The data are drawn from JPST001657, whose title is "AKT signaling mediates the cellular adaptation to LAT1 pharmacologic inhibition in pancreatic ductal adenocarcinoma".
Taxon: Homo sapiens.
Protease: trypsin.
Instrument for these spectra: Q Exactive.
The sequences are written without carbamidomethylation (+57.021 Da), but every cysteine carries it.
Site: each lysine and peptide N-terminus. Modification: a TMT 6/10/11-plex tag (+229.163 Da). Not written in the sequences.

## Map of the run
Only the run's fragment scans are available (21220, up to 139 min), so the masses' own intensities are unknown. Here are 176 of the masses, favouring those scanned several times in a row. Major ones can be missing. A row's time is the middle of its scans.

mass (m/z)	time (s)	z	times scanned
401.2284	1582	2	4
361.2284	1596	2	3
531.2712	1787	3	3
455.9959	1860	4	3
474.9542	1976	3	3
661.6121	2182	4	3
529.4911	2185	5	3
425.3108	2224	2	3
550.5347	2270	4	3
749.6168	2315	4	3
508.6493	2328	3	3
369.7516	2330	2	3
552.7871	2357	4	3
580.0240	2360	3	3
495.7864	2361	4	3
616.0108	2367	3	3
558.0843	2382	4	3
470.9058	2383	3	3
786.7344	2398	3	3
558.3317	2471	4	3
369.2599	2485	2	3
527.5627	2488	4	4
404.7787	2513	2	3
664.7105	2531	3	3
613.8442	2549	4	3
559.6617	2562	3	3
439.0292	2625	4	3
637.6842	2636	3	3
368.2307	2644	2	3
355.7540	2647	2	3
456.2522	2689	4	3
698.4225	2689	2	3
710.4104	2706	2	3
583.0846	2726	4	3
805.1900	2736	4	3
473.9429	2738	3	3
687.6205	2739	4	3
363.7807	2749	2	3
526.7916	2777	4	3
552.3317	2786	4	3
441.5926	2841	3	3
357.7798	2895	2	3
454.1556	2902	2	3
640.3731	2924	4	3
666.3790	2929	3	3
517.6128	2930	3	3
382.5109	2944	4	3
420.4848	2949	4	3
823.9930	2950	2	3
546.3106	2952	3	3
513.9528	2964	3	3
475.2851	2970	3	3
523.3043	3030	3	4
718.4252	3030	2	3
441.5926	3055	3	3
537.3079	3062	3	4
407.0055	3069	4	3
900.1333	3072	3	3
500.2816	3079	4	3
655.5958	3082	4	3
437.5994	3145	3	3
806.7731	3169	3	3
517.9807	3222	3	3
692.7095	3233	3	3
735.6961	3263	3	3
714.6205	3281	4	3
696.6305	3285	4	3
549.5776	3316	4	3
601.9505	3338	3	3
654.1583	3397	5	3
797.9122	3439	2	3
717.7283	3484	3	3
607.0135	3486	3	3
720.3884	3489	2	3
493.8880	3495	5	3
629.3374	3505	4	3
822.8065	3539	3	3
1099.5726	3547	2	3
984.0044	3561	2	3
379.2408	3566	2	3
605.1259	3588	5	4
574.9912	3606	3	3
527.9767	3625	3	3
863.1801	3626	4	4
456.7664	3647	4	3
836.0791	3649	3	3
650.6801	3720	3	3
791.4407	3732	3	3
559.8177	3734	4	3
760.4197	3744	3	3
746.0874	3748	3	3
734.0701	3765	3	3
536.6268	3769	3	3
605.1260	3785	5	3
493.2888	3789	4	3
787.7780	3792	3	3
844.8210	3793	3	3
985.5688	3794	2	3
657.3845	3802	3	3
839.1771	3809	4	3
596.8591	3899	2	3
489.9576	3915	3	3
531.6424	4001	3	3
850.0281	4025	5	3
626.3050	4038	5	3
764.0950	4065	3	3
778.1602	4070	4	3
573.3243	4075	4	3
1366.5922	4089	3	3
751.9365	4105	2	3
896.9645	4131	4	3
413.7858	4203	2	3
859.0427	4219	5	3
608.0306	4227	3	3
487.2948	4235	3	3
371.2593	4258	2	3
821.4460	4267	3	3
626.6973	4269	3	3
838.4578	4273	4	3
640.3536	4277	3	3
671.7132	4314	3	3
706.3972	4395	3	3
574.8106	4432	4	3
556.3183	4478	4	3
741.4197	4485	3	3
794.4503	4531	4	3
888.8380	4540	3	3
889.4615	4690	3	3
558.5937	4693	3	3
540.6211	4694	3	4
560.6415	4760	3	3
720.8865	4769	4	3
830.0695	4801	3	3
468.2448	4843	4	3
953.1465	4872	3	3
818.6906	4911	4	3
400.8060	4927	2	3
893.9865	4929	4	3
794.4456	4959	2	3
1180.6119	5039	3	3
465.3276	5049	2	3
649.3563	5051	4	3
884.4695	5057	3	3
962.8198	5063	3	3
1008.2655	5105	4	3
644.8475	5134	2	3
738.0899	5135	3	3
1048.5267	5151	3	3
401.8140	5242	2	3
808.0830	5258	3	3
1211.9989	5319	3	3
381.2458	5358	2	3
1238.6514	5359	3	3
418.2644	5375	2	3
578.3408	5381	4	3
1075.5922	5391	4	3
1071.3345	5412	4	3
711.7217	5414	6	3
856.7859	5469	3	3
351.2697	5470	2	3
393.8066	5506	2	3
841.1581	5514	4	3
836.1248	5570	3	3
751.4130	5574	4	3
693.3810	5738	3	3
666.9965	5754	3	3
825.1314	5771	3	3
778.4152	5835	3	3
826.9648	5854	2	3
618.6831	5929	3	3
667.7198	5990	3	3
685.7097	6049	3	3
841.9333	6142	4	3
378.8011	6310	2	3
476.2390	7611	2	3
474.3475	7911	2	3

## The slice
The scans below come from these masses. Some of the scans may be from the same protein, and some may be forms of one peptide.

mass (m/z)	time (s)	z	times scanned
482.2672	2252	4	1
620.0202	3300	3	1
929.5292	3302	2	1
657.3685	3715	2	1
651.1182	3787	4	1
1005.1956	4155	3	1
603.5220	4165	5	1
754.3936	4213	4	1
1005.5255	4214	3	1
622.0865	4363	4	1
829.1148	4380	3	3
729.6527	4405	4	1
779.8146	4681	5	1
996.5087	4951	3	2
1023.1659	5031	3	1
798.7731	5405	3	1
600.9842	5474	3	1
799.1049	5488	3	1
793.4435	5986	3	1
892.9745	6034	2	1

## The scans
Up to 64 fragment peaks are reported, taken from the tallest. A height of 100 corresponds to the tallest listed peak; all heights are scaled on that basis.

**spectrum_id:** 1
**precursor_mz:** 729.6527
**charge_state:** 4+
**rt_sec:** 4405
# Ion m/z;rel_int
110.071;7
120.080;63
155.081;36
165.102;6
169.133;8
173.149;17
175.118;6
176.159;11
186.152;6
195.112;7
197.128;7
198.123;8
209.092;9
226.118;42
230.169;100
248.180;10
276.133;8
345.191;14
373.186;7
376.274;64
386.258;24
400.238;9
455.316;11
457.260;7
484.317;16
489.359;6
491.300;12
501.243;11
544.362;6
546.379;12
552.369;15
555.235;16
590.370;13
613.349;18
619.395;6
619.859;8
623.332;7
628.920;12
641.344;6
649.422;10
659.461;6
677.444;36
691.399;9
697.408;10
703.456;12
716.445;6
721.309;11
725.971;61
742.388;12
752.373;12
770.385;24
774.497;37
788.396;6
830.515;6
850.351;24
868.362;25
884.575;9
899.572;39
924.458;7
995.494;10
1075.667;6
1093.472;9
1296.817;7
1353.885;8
Explained peaks: 120.080 immonium F, 155.081 internal GP, 169.133 internal PV-CO, 195.112 internal PP, 197.128 internal PV, 198.123 internal QP-CO, 226.118 internal QP, 230.169 cleaved tag, 276.133 internal FQ, 373.186 internal FQP, 376.274 y1+, 400.238 b2-H3PO4+, 455.316 internal PK, 457.260 b3-H3PO4+, 484.317 y9+++, 491.300 y2+, 501.243 internal PGAFQ, 552.369 internal PPK, 555.235 b3+, 590.370 y3+, 628.920 y7++, 641.344 b5-H3PO4+, 649.422 internal PPPK, 677.444 y8++, 703.456 y4+, 721.309 b5-H2O+, 725.971 y9++, 770.385 b6-H3PO4+, 774.497 y10++, 850.351 b6-H2O+, 868.362 b6+, 899.572 y6+, 924.458 b8-H3PO4+, 995.494 b9-H3PO4+, 1093.472 b9+, 1353.885 y8+
Assignment: ST(ph)GPSEPGAFQPPPKPVIVDK (confidence 0.50) / S(ph)TGPSEPGAFQPPPKPVIVDK (confidence 0.50)
The fragments leave the site open.

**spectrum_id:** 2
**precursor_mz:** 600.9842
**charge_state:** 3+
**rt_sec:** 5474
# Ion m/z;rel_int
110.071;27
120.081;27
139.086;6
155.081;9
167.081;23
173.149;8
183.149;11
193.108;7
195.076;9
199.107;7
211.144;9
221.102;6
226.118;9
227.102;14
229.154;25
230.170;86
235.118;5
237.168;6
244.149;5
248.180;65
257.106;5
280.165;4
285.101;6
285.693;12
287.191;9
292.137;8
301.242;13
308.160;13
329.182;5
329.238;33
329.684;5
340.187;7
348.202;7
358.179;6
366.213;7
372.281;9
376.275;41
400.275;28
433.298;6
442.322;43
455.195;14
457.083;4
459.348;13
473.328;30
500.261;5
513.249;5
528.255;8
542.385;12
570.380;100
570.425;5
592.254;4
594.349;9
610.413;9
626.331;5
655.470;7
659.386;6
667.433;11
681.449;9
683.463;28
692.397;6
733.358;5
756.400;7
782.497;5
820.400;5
Explained peaks: 110.071 immonium H, 211.144 y2-H2O+, 229.154 y2+, 230.170 cleaved tag, 301.242 a1+, 329.238 b1+, 348.202 y3-H2O+, 358.179 internal PIM(ox), 366.213 y3+, 442.322 b2+, 513.249 y4+, 542.385 a3+, 570.380 b3+, 626.331 y5+, 655.470 a4+, 659.386 y6-CH4SO+, 683.463 b4+
Assignment: VIQLMPS(ph)PIM(ox)HPL (confidence 0.95)

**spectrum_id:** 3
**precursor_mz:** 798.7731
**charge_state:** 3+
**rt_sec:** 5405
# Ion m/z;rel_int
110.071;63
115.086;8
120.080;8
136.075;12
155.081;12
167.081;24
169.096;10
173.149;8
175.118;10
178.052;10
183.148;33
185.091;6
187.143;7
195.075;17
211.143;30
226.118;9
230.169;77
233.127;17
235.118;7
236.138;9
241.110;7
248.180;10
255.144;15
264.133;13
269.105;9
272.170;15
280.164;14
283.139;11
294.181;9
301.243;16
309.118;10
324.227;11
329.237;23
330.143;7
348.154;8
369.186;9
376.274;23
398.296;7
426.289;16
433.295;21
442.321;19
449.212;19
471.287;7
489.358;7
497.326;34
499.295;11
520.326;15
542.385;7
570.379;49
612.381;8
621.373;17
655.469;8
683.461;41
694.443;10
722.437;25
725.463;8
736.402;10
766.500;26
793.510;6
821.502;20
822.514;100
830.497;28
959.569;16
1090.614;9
Relative to scan 2, the neutral mass is about 593.37 Da heavier. Shared peaks include that scan's b1+, b2+, b3+ and b4+. Moved by the same mass: that scan's y2+ to 822.514 (y7+ here), y3+ to 959.569 (y8+ here).
Explained peaks: 110.071 immonium H, 175.118 y1+, 230.169 cleaved tag, 255.144 y2-NH3+, 272.170 y2+, 301.243 a1+, 324.227 internal PLI, 329.237 b1+, 369.186 y3-NH3+, 442.321 b2+, 499.295 y4+, 542.385 a3+, 570.379 b3+, 612.381 y5+, 655.469 a4+, 683.461 b4+, 725.463 y6+, 766.500 b5-CH4SO+, 822.514 y7+, 830.497 b5+, 959.569 y8+, 1090.614 y9+
Assignment: VIQLM(ox)PS(ph)PIMHPLILNPR (confidence 0.99)

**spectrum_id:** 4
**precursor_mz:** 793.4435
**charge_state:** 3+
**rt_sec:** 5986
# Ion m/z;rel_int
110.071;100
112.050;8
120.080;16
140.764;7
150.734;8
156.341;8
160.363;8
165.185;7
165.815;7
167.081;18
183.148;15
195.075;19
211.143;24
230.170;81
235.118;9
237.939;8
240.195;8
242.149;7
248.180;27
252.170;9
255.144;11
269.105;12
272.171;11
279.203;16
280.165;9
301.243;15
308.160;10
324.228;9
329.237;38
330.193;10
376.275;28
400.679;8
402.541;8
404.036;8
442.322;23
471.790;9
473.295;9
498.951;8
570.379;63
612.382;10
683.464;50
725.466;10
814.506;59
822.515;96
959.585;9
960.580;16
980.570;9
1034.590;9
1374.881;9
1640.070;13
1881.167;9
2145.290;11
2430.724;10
Against scan 3, the neutral mass is about 15.99 Da lighter. Recurring here: scan 3's b2+, b3+, b4+, y2+, y5+, y6+, y7+ and y8+. Moved by the same mass: that scan's b5+ to 814.506.
Explained peaks: 110.071 immonium H, 183.148 internal PI-CO, 211.143 internal PI, 230.170 cleaved tag, 235.118 internal HP, 242.149 internal IQ, 255.144 y2-NH3+, 269.105 internal MH, 272.171 y2+, 301.243 a1+, 324.228 internal PLI, 329.237 b1+, 442.322 b2+, 570.379 b3+, 612.382 y5+, 683.464 b4+, 725.466 y6+, 814.506 b5+, 822.515 y7+, 959.585 y8+, 980.570 b7-H3PO4+
Assignment: VIQLMPS(ph)PIMHPLILNPR (confidence 0.99)

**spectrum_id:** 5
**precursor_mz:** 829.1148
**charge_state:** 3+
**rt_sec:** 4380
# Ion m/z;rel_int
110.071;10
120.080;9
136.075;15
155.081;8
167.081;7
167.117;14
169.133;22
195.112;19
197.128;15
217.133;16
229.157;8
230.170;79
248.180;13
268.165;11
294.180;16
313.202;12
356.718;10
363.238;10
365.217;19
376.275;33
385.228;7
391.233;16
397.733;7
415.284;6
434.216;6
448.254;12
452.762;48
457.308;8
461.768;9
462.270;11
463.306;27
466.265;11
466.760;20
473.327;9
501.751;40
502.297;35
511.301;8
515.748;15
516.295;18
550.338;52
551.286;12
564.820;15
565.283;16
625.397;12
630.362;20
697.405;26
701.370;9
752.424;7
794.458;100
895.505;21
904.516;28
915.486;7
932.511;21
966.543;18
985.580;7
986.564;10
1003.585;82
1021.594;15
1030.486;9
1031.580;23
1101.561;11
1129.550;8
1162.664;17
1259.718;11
Explained peaks: 120.080 immonium F, 136.075 immonium Y, 167.117 internal PP-CO, 169.133 internal VP-CO, 195.112 internal PP, 197.128 internal VP, 229.157 b2++, 230.170 cleaved tag, 268.165 internal PVA, 294.180 internal VPP, 313.202 b4-H3PO4++, 356.718 b5-H3PO4++, 365.217 internal PPVA, 376.275 y1+, 385.228 b6-H3PO4++, 391.233 internal VPPP, 397.733 y5++, 434.216 b6++, 448.254 y6++, 457.308 b2+, 462.270 internal PPPVA, 463.306 y2+, 466.265 internal PPVAT, 466.760 b7-H3PO4++, 515.748 b7++, 516.295 b8-H3PO4++, 550.338 y3+, 564.820 b9-H3PO4++, 565.283 b8++, 625.397 b4-H3PO4+, 630.362 y10++, 697.405 y4+, 794.458 y5+, 895.505 y6+, 932.511 b7-H3PO4+, 966.543 y7+, 1030.486 b7+, 1031.580 b8-H3PO4+, 1101.561 a8+, 1129.550 b8+, 1162.664 y9+, 1259.718 y10+
Assignment: ARVS(ph)SGYVPPPVATPFSSK (confidence 0.95)

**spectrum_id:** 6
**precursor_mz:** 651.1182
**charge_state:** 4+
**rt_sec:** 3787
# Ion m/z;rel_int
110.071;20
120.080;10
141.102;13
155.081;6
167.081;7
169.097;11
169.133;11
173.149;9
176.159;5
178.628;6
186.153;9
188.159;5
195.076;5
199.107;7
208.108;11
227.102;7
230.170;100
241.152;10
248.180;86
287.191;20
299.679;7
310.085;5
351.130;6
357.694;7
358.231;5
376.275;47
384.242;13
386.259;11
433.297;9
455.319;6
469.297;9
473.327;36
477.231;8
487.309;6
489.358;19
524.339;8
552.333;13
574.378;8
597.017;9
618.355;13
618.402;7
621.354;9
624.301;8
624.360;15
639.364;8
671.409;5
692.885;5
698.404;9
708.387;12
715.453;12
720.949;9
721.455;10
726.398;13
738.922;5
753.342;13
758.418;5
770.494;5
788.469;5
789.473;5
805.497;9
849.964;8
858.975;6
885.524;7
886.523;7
Explained peaks: 120.080 immonium F, 230.170 cleaved tag, 287.191 b1+, 376.275 y1+, 384.242 b2+, 455.319 y2-H2O+, 473.327 y2+, 524.339 a4+, 552.333 b4+, 574.378 y3+, 621.354 b5-H2O+, 639.364 b5+, 698.404 a6+, 708.387 b6-H2O+, 720.949 y9-H3PO4++, 721.455 y9-H3PO4++ M+1, 726.398 b6+, 770.494 y5+
Assignment: GPPASSPAPAPKFS(ph)PVTPK via the M+1 peak (confidence 0.98)

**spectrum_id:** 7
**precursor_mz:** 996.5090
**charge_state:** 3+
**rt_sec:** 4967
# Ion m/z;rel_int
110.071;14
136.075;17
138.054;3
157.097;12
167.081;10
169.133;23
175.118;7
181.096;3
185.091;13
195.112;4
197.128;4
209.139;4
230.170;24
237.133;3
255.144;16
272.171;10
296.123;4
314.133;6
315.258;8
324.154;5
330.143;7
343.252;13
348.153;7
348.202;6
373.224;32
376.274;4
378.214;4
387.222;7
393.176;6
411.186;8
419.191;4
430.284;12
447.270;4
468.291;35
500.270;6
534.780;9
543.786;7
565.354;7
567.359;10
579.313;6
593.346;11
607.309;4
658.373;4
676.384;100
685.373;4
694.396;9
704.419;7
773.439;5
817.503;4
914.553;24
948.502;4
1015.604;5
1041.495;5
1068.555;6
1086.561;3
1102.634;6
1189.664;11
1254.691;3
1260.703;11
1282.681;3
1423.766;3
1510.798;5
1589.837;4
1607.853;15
Explained peaks: 110.071 immonium H, 136.075 immonium Y, 157.097 internal PS-CO, 167.081 internal PS-H2O, 169.133 internal PV-CO, 175.118 y1+, 185.091 internal PS, 195.112 internal PP, 197.128 internal PV, 209.139 internal HV-CO, 230.170 cleaved tag, 237.133 internal HV, 255.144 y2-NH3+, 272.171 y2+, 315.258 a1+, 324.154 internal PPE, 330.143 internal PSY-H2O, 343.252 b1+, 348.153 internal PSY, 348.202 internal PLH, 419.191 internal PSYA, 430.284 b2+, 447.270 internal PLHV, 468.291 y4+, 565.354 a3+, 567.359 y5+, 593.346 b3+, 676.384 b4-H2O+, 694.396 b4+, 704.419 y6+, 773.439 b5-H2O+, 817.503 y7+, 914.553 y8+, 1015.604 y9+, 1041.495 y19-H2O++, 1086.561 b8-H3PO4+, 1102.634 y10+, 1189.664 y11+, 1260.703 y12+, 1282.681 b10-H3PO4+, 1423.766 y13+, 1510.798 y14+, 1589.837 y15-H2O+, 1607.853 y15+
Assignment: ISYTPPES(ph)PVPSYASSTPLHVPVPR (confidence 0.50) / ISYT(ph)PPESPVPSYASSTPLHVPVPR (confidence 0.50)
The fragments leave the site open.

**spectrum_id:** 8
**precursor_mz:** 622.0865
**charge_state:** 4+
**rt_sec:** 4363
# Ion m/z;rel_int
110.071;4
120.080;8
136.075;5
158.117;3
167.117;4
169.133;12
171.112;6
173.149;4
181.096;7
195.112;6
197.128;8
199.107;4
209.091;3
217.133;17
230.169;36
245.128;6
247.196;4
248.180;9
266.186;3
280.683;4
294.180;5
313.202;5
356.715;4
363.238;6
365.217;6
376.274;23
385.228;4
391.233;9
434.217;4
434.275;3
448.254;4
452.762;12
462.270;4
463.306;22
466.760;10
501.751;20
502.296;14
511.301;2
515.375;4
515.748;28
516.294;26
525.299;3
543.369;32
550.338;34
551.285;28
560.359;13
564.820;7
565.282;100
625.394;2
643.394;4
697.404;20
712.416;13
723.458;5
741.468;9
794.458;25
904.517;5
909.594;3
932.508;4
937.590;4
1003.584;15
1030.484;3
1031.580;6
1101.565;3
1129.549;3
Same neutral mass as scan 5, at another charge and at about the same time. Shared peaks include scan 5's b8+, b8++, y1+, y2+, y3+, y4+, y5+ and y6++.
Explained peaks: 120.080 immonium F, 136.075 immonium Y, 167.117 internal PP-CO, 169.133 internal VP-CO, 171.112 internal VA, 181.096 internal TP-H2O, 195.112 internal PP, 197.128 internal VP, 199.107 internal TP, 217.133 internal PF-CO, 230.169 cleaved tag, 245.128 internal PF, 294.180 internal VPP, 313.202 b4-H3PO4++, 356.715 b5-H3PO4++, 365.217 internal PPVA, 376.274 y1+, 385.228 b6-H3PO4++, 391.233 internal VPPP, 434.217 b6++, 448.254 y6++, 462.270 internal PPPVA, 463.306 y2+, 466.760 b7-H3PO4++, 515.748 b7++, 516.294 b8-H3PO4++, 550.338 y3+, 564.820 b9-H3PO4++, 565.282 b8++, 625.394 b4-H3PO4+, 697.404 y4+, 794.458 y5+, 932.508 b7-H3PO4+, 1030.484 b7+, 1031.580 b8-H3PO4+, 1101.565 a8+, 1129.549 b8+
Assignment: ARVS(ph)SGYVPPPVATPFSSK (confidence 0.90) / ARVSS(ph)GYVPPPVATPFSSK (confidence 0.05)
The fragments leave the site open.

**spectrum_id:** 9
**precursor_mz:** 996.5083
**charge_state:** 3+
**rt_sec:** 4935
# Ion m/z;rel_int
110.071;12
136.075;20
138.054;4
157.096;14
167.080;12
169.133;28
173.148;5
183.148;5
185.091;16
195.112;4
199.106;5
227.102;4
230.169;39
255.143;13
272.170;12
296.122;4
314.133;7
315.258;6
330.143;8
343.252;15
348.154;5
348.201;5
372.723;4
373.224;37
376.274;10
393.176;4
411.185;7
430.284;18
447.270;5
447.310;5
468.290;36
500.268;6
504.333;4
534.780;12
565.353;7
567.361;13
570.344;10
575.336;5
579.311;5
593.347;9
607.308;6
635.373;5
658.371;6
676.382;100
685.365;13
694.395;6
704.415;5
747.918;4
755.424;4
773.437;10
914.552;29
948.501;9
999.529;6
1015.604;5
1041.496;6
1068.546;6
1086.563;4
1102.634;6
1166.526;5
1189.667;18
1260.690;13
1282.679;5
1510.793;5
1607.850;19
Explained peaks: 110.071 immonium H, 136.075 immonium Y, 157.096 internal SP-CO, 167.080 internal SP-H2O, 185.091 internal SP, 195.112 internal PP, 199.106 internal TP, 227.102 internal PE, 230.169 cleaved tag, 255.143 y2-NH3+, 272.170 y2+, 296.122 internal PES-H2O, 314.133 internal PES, 315.258 a1+, 330.143 internal PSY-H2O, 343.252 b1+, 348.154 internal PSY, 348.201 internal PLH, 411.185 internal PPES, 430.284 b2+, 447.270 internal PLHV, 468.290 y4+, 565.353 a3+, 567.361 y5+, 575.336 b3-H2O+, 593.347 b3+, 607.308 internal PPESPV, 676.382 b4-H3PO4+, 704.415 y6+, 773.437 b5-H3PO4+, 914.552 y8+, 999.529 b7-H3PO4+, 1015.604 y9+, 1086.563 b8-H3PO4+, 1102.634 y10+, 1166.526 b8-H2O+, 1189.667 y11+, 1260.690 y12+, 1282.679 b10-H3PO4+, 1510.793 y14+, 1607.850 y15+
Assignment: ISYT(ph)PPESPVPSYASSTPLHVPVPR (confidence 0.95) / ISYTPPES(ph)PVPSYASSTPLHVPVPR (confidence 0.05)
The fragments leave the site open.

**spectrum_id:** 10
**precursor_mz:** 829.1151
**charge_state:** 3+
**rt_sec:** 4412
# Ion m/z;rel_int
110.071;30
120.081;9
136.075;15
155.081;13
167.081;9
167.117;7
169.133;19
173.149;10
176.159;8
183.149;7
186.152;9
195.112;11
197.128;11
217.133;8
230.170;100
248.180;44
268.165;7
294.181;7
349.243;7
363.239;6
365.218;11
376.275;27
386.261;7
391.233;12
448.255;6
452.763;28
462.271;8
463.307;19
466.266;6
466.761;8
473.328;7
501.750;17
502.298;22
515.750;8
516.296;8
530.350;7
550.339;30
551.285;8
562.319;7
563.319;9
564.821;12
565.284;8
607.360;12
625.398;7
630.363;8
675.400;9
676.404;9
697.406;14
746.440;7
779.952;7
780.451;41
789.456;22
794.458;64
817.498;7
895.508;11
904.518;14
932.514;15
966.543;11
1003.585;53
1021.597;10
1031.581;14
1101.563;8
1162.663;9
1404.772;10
Same precursor as scan 5. A modification may sit on another residue here, which would move the fragments between the two sites. Recurring here: scan 5's y3+, y4+, y5+, y6+, y6++, y7+, y9+ and y10++.
Explained peaks: 120.081 immonium F, 136.075 immonium Y, 230.170 cleaved tag, 268.165 internal PVA, 294.181 internal VPP, 365.218 internal PPVA, 376.275 y1+, 391.233 internal VPPP, 448.255 y6++, 462.271 internal PPPVA, 463.307 y2+, 466.266 internal PPVAT, 466.761 b7-H3PO4++, 515.750 b7++, 516.296 b8-H3PO4++, 550.339 y3+, 563.319 internal PPPVAT, 564.821 b9-H3PO4++, 565.284 b8++, 625.398 b4-H2O+, 630.363 y10++, 697.406 y4+, 794.458 y5+, 895.508 y6+, 932.514 b7-H3PO4+, 966.543 y7+, 1031.581 b8-H3PO4+, 1162.663 y9+
Assignment: ARVSS(ph)GYVPPPVATPFSSK (confidence 0.55) / ARVS(ph)SGYVPPPVATPFSSK (confidence 0.45)
The fragments leave the site open.

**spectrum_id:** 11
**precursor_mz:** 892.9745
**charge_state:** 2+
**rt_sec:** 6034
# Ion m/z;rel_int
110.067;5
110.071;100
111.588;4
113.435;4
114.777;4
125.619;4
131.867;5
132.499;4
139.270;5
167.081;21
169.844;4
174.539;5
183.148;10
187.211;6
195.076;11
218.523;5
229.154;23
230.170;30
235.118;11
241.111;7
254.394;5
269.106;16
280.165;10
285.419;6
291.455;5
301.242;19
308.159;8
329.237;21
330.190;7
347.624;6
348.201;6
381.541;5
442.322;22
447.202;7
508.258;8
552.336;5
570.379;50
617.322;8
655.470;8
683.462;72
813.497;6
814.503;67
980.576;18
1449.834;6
Compared with scan 2, this peptide measures about 16.00 Da lighter. Shared peaks include scan 2's b1+, b2+, b3+, b4+ and y2+.
Explained peaks: 110.071 immonium H, 229.154 y2+, 230.170 cleaved tag, 235.118 internal HP, 241.111 internal MH-CO, 269.106 internal MH, 301.242 a1+, 329.237 b1+, 348.201 y3-H2O+, 442.322 b2+, 570.379 b3+, 655.470 a4+, 683.462 b4+, 814.503 b5+, 980.576 b7-H3PO4+
Assignment: VIQLMPS(ph)PIMHPL (confidence 0.99)

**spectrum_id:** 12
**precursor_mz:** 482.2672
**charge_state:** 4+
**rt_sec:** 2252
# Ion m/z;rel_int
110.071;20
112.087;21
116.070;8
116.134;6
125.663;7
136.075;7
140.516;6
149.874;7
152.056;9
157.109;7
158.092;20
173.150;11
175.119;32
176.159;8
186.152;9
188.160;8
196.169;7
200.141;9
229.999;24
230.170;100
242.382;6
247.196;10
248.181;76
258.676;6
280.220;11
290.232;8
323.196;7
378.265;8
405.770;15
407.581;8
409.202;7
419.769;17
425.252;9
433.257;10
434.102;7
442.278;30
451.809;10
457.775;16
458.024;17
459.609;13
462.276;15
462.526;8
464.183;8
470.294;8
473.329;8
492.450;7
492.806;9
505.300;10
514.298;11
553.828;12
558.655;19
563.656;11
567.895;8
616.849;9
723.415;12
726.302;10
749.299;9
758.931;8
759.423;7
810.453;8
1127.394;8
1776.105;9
Explained peaks: no ion series assigned
Assignment: none found

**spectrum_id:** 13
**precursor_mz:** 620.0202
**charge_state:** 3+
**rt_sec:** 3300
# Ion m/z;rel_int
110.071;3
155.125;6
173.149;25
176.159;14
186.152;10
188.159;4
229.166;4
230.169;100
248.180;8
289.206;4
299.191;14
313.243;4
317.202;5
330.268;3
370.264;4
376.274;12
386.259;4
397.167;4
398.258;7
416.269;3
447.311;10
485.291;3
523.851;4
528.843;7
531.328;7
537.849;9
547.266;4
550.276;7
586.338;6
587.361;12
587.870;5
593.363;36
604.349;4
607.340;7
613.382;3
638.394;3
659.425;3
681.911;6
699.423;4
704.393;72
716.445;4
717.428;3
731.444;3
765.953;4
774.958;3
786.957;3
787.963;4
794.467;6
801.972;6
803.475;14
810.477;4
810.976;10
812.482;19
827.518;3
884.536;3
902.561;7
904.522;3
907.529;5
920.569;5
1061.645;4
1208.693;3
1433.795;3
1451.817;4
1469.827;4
Explained peaks: 230.169 cleaved tag, 376.274 y1+, 397.167 b1+, 398.258 b2-H3PO4+, 447.311 y2+, 485.291 b3-H3PO4+, 528.843 b6-H3PO4++, 531.328 y5++, 586.338 b4-H3PO4+, 587.361 precursor-H3PO4+++, 587.870 y6++, 607.340 y3+, 638.394 y7++, 659.425 internal STLK, 681.911 y8++, 699.423 b5-H3PO4+, 704.393 y4+, 731.444 y9++, 1061.645 y5+
Assignment: S(ph)VSTLKPCAK (confidence 0.85) / SVS(ph)TLKPCAK (confidence 0.15)
The fragments leave the site open.

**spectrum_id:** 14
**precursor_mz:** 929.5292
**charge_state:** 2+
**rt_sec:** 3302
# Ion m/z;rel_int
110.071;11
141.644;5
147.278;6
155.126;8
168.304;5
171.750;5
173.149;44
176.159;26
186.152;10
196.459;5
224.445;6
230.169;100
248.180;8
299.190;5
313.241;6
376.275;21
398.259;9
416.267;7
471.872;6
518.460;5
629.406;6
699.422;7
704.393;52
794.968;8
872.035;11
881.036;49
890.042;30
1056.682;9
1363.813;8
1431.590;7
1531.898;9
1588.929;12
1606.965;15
Explained peaks: 230.169 cleaved tag, 376.275 y1+, 398.259 b2-H3PO4+, 699.422 b5-H3PO4+, 704.393 y4+, 1056.682 b6-H3PO4+
Assignment: S(ph)VSTLKPCAK (confidence 0.50) / SVS(ph)TLKPCAK (confidence 0.25) / SVST(ph)LKPCAK (confidence 0.15)
The fragments leave the site open.

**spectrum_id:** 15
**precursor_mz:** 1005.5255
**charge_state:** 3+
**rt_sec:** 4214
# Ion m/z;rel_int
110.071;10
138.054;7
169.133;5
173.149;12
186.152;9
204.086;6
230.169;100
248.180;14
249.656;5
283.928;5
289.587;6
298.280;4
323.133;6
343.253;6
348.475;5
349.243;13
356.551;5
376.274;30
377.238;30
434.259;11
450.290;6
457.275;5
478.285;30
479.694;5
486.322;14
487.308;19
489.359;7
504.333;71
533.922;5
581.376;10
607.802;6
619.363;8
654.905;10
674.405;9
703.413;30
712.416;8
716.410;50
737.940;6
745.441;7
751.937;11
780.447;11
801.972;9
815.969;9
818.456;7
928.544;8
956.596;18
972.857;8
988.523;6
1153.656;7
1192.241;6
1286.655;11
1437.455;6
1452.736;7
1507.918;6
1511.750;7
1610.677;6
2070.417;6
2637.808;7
Explained peaks: 230.169 cleaved tag, 349.243 a1+, 376.274 y1+, 377.238 b1+, 450.290 a2+, 478.285 b2+, 486.322 y2-H2O+, 487.308 y2-NH3+, 504.333 y2+, 619.363 y3+, 674.405 b4+, 703.413 b9-H2O++, 712.416 b9++, 716.410 y4+, 745.441 b5+, 751.937 b10-H2O++, 780.447 b11-H2O++, 815.969 b12-H2O++, 972.857 precursor-H3PO4+++, 988.523 y7+
Assignment: FTPVASKFSPGAPGGS(ph)GSQPN(deam)QK (confidence 0.90)

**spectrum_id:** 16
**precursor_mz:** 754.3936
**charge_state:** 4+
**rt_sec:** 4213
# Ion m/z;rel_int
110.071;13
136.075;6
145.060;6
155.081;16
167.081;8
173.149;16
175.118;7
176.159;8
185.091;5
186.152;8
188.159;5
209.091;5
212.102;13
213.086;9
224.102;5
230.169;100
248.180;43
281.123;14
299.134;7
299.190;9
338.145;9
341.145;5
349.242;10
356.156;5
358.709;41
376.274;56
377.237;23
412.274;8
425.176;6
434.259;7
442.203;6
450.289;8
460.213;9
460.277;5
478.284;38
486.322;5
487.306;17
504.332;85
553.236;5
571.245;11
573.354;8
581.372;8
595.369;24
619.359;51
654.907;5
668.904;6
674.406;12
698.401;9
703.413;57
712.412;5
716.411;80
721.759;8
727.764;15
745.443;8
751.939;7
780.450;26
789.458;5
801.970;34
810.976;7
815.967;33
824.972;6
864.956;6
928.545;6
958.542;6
Same neutral mass as scan 15, in a different charge state and at about the same time. The peaks in common include that scan's b2+, b4+, b5+, b9++, y1+, y2+, y3+ and y4+.
Explained peaks: 145.060 internal GS, 155.081 internal PG, 167.081 internal SP-H2O, 185.091 internal SP, 212.102 internal PGG, 213.086 internal PN(deam), 230.169 cleaved tag, 341.145 internal QPN(deam), 349.242 a1+, 358.709 y4++, 376.274 y1+, 377.237 b1+, 450.289 a2+, 460.277 b2-H2O+, 478.284 b2+, 486.322 y2-H2O+, 487.306 y2-NH3+, 504.332 y2+, 595.369 b7++, 619.359 y3+, 668.904 b8++, 674.406 b4+, 698.401 y4-H2O+, 703.413 b9-H2O++, 712.412 b9++, 716.411 y4+, 745.443 b5+, 751.939 b10-H2O++, 780.450 b11-H2O++, 789.458 b11++, 815.967 b12-H2O++, 824.972 b12++
Assignment: FTPVASKFSPGAPGGS(ph)GSQPN(deam)QK (confidence 0.90)

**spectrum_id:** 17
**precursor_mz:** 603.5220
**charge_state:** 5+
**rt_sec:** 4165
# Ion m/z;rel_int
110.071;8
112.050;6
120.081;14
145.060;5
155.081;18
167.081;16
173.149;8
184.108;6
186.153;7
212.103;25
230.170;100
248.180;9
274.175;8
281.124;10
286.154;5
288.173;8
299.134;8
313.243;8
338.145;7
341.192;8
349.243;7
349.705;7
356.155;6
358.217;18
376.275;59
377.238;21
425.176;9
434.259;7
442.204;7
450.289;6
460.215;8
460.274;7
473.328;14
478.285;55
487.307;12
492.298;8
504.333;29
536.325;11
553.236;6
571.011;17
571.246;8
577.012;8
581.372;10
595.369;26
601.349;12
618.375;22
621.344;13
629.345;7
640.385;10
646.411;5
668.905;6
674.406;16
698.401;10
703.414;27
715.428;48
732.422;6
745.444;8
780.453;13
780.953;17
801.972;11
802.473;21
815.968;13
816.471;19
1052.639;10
Against scan 16, this peptide measures about 0.97 Da lighter. The peaks in common include scan 16's b1+, b2+, b4+, b5+, b7++, b8++, y1+ and y2+. Moved by the same mass, divided by the ion's charge: scan 16's y3+ to 618.375, y4+ to 715.428, y4++ to 358.217.
Explained peaks: 120.081 immonium F, 145.060 internal GS, 155.081 internal PG, 184.108 internal PN-CO, 212.103 internal PN, 230.170 cleaved tag, 299.134 internal PGGS, 349.243 a1+, 349.705 y4-NH3++, 356.155 internal PGGSG, 358.217 y4++, 376.275 y1+, 377.238 b1+, 450.289 a2+, 460.274 b2-H2O+, 478.285 b2+, 487.307 y2-NH3+, 504.333 y2+, 595.369 b7++, 601.349 y3-NH3+, 618.375 y3+, 646.411 a4+, 668.905 b8++, 674.406 b4+, 698.401 y4-NH3+, 703.414 b9-H3PO4++, 715.428 y4+, 745.444 b5+, 780.453 b11-H3PO4++, 780.953 b11-H3PO4++ M+1, 815.968 b12-H3PO4++, 816.471 b12-H3PO4++ M+1
Assignment: FTPVASKFS(ph)PGAPGGSGSQPNQK (confidence 0.99)

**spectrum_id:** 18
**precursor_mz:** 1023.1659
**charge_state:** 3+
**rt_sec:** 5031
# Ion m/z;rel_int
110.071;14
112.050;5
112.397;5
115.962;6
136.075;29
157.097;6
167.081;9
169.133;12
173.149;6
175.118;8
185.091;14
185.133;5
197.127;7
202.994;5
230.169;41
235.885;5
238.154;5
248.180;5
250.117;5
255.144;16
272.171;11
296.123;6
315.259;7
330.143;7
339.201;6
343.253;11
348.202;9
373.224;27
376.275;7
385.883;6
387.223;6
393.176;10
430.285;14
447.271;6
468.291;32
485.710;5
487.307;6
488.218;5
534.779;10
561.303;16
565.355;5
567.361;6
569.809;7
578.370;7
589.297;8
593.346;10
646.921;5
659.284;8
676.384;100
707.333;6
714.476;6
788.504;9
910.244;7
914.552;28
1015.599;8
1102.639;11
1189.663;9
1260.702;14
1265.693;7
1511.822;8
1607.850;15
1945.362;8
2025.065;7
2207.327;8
Against scan 9, the neutral mass is about 79.97 Da heavier. Recurring here: scan 9's y4+, y5+, y8+, y9+, y10+, y11+, y12+ and y15+.
Explained peaks: 110.071 immonium H, 136.075 immonium Y, 157.097 internal PS-CO, 167.081 internal PS-H2O, 169.133 internal PV-CO, 175.118 y1+, 185.091 internal PS, 197.127 internal PV, 230.169 cleaved tag, 255.144 y2-NH3+, 272.171 y2+, 315.259 a1+, 343.253 b1+, 348.202 internal PLH, 430.285 b2+, 447.271 internal PLHV, 468.291 y4+, 565.355 a3+, 567.361 y5+, 593.346 b3+, 676.384 b4-H3PO4+, 914.552 y8+, 1015.599 y9+, 1102.639 y10+, 1189.663 y11+, 1260.702 y12+, 1607.850 y15+
Assignment: ISYT(ph)PPES(ph)PVPSYASSTPLHVPVPR (confidence 0.98)

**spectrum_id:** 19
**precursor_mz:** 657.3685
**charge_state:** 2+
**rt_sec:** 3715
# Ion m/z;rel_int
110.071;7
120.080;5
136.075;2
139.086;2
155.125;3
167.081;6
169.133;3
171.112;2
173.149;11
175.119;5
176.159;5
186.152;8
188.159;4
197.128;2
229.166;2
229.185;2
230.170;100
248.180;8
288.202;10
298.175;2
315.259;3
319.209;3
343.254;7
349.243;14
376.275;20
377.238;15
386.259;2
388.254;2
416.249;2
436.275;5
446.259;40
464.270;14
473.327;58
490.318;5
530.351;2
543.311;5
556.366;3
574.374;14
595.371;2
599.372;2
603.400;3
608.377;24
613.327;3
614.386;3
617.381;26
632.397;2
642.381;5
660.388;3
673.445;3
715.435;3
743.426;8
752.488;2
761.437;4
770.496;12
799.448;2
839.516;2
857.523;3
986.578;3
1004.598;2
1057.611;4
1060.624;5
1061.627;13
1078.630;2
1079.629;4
Explained peaks: 120.080 immonium F, 169.133 internal PV-CO, 197.128 internal PV, 230.170 cleaved tag, 298.175 internal PVT, 349.243 a1+, 376.275 y1+, 377.238 b1+, 446.259 b2-H3PO4+, 473.327 y2+, 543.311 b3-H3PO4+, 556.366 y3-H2O+, 574.374 y3+, 608.377 precursor-H3PO4++, 642.381 b4-H3PO4+, 673.445 y4+, 743.426 b5-H3PO4+, 752.488 y5-H2O+, 770.496 y5+, 839.516 y6-H3PO4+
Assignment: FS(ph)PVTPK (confidence 0.99)

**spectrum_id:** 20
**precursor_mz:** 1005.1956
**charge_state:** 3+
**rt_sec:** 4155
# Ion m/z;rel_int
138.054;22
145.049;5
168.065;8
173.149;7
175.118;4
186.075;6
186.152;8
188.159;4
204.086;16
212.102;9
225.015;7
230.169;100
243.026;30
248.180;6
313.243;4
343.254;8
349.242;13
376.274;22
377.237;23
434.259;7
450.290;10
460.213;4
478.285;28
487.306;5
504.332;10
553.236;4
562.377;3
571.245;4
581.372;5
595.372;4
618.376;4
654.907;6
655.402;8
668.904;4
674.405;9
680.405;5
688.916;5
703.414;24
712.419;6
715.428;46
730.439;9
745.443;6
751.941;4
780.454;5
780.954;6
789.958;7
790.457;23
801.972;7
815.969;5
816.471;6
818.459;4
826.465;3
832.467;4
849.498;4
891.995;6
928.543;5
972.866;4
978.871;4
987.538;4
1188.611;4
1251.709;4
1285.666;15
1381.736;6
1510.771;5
Same neutral mass as scan 17, in a different charge state and at about the same time. Recurring here: that scan's b4+, b5+, b7++, b8++, y1+, y2+, y3+ and y4+.
Explained peaks: 212.102 internal PGG, 230.169 cleaved tag, 349.242 a1+, 376.274 y1+, 377.237 b1+, 450.290 a2+, 478.285 b2+, 487.306 y2-NH3+, 504.332 y2+, 595.372 b7++, 618.376 y3+, 668.904 b8++, 674.405 b4+, 703.414 b9-H3PO4++, 715.428 y4+, 745.443 b5+, 751.941 b10-H3PO4++, 780.454 b11-H3PO4++, 780.954 b11-H3PO4++ M+1, 815.969 b12-H3PO4++, 816.471 b12-H3PO4++ M+1, 826.465 y5-NH3+, 832.467 b6+, 987.538 y7+, 1188.611 y10+, 1285.666 y11+, 1510.771 y14+
Assignment: FTPVASKFS(ph)PGAPGGSGSQPNQK (confidence 0.99)

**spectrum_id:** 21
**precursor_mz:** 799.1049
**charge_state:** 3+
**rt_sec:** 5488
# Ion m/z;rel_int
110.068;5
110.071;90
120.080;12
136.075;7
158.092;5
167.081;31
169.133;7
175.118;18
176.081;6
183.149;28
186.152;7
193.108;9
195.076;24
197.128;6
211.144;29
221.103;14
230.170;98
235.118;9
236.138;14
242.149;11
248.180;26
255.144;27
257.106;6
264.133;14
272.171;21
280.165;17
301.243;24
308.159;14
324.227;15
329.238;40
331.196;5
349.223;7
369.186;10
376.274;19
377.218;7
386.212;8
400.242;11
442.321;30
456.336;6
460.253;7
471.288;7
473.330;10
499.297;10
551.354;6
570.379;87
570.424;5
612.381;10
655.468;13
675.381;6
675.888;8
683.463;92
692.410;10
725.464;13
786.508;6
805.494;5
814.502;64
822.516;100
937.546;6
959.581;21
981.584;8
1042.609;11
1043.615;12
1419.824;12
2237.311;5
Explained peaks: 110.071 immonium H, 158.092 y1-NH3+, 175.118 y1+, 183.149 internal PI-CO, 211.144 internal PI, 230.170 cleaved tag, 235.118 internal HP, 242.149 internal IQ, 255.144 y2-NH3+, 272.171 y2+, 301.243 a1+, 324.227 internal PLI, 329.238 b1+, 369.186 y3-NH3+, 386.212 y3+, 442.321 b2+, 499.297 y4+, 551.354 internal PLILN, 570.379 b3+, 612.381 y5+, 655.468 a4+, 683.463 b4+, 725.464 y6+, 786.508 a5+, 805.494 y7-NH3+, 814.502 b5+, 822.516 y7+, 959.581 y8+, 1042.609 y9-CH4SO+, 1043.615 y9-CH4SO+ M+1
Assignment: VIQLMPS(ph)PIM(ox)HPLILNPR via the M+1 peak (confidence 0.99)

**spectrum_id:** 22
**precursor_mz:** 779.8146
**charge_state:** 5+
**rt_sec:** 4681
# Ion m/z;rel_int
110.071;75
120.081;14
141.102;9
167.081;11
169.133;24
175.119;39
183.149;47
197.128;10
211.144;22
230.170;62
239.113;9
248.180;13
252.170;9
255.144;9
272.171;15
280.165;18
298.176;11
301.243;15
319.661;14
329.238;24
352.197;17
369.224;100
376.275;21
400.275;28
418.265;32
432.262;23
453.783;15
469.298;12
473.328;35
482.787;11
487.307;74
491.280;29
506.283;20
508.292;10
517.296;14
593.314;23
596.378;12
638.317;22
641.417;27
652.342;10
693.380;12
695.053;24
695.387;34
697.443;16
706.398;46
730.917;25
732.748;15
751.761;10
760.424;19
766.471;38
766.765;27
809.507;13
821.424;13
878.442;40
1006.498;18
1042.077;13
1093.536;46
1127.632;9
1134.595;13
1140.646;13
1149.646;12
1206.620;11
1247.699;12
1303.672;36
Explained peaks: 110.071 immonium H, 169.133 internal PV-CO, 175.119 y1+, 183.149 internal PL-CO, 197.128 internal PV, 211.144 internal PL, 230.170 cleaved tag, 239.113 internal TH, 255.144 y2-NH3+, 272.171 y2+, 280.165 internal SPL-H2O, 298.176 internal SPL, 301.243 a1+, 329.238 b1+, 352.197 y3-NH3+, 369.224 y3+, 400.275 b2+, 469.298 b3-H2O+, 487.307 b3+, 506.283 y4+, 593.314 y5+, 652.342 y12++, 697.443 b5+, 706.398 y6+, 766.471 b6-H3PO4+, 821.424 y7+, 878.442 y8+, 1006.498 y9+, 1042.077 b19-H3PO4++, 1093.536 y10+, 1206.620 y11+, 1303.672 y12+
Assignment: VASPLS(ph)PTSLTHTSRPPAALTPVPLSQGDLSHPPR via the M+1 peak (confidence 0.95)

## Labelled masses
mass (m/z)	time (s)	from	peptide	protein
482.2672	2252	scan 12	unknown	-
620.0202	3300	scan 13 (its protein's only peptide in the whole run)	S(ph)VSTLKPCAK (site uncertain)	MON2 (rests on one peptide)
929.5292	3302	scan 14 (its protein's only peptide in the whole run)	S(ph)VSTLKPCAK (site uncertain)	MON2 (rests on one peptide)
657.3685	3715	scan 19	FS(ph)PVTPK	ZYX
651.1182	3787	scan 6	GPPASSPAPAPKFS(ph)PVTPK via the M+1 peak	ZYX
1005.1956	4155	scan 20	FTPVASKFS(ph)PGAPGGSGSQPNQK	ZYX
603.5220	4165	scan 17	FTPVASKFS(ph)PGAPGGSGSQPNQK	ZYX
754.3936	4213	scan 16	FTPVASKFSPGAPGGS(ph)GSQPN(deam)QK	ZYX
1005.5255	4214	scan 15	FTPVASKFSPGAPGGS(ph)GSQPN(deam)QK	ZYX
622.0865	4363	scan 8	ARVS(ph)SGYVPPPVATPFSSK (site uncertain)	ZYX
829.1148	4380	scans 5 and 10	ARVS(ph)SGYVPPPVATPFSSK	ZYX
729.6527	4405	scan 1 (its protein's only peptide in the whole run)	ST(ph)GPSEPGAFQPPPKPVIVDK (site uncertain)	MRPL19 (rests on one peptide)
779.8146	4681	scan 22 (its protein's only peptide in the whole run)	VASPLS(ph)PTSLTHTSRPPAALTPVPLSQGDLSHPPR via the M+1 peak	PHF23 (rests on one peptide)
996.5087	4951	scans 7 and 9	ISYT(ph)PPESPVPSYASSTPLHVPVPR (site uncertain)	ETV6
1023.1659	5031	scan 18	ISYT(ph)PPES(ph)PVPSYASSTPLHVPVPR	ETV6
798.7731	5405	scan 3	VIQLM(ox)PS(ph)PIMHPLILNPR	ETV6
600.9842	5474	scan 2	VIQLMPS(ph)PIM(ox)HPL	ETV6
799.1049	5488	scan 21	VIQLMPS(ph)PIM(ox)HPLILNPR via the M+1 peak	ETV6
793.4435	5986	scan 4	VIQLMPS(ph)PIMHPLILNPR	ETV6
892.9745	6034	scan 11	VIQLMPS(ph)PIMHPL	ETV6

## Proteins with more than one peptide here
- Scans 2, 3, 4, 7, 9, 11, 18 and 21: 3 peptides of Transcription factor ETV6 (ETV6, P41212). These scans cover residues 15-39 and 265-282 of its 452 residues.
- Scans 5, 6, 8, 10, 15, 16, 17, 19 and 20: 4 peptides of Zyxin (ZYX, Q15942). These scans cover residues 166-184 and 254-295 of its 572 residues.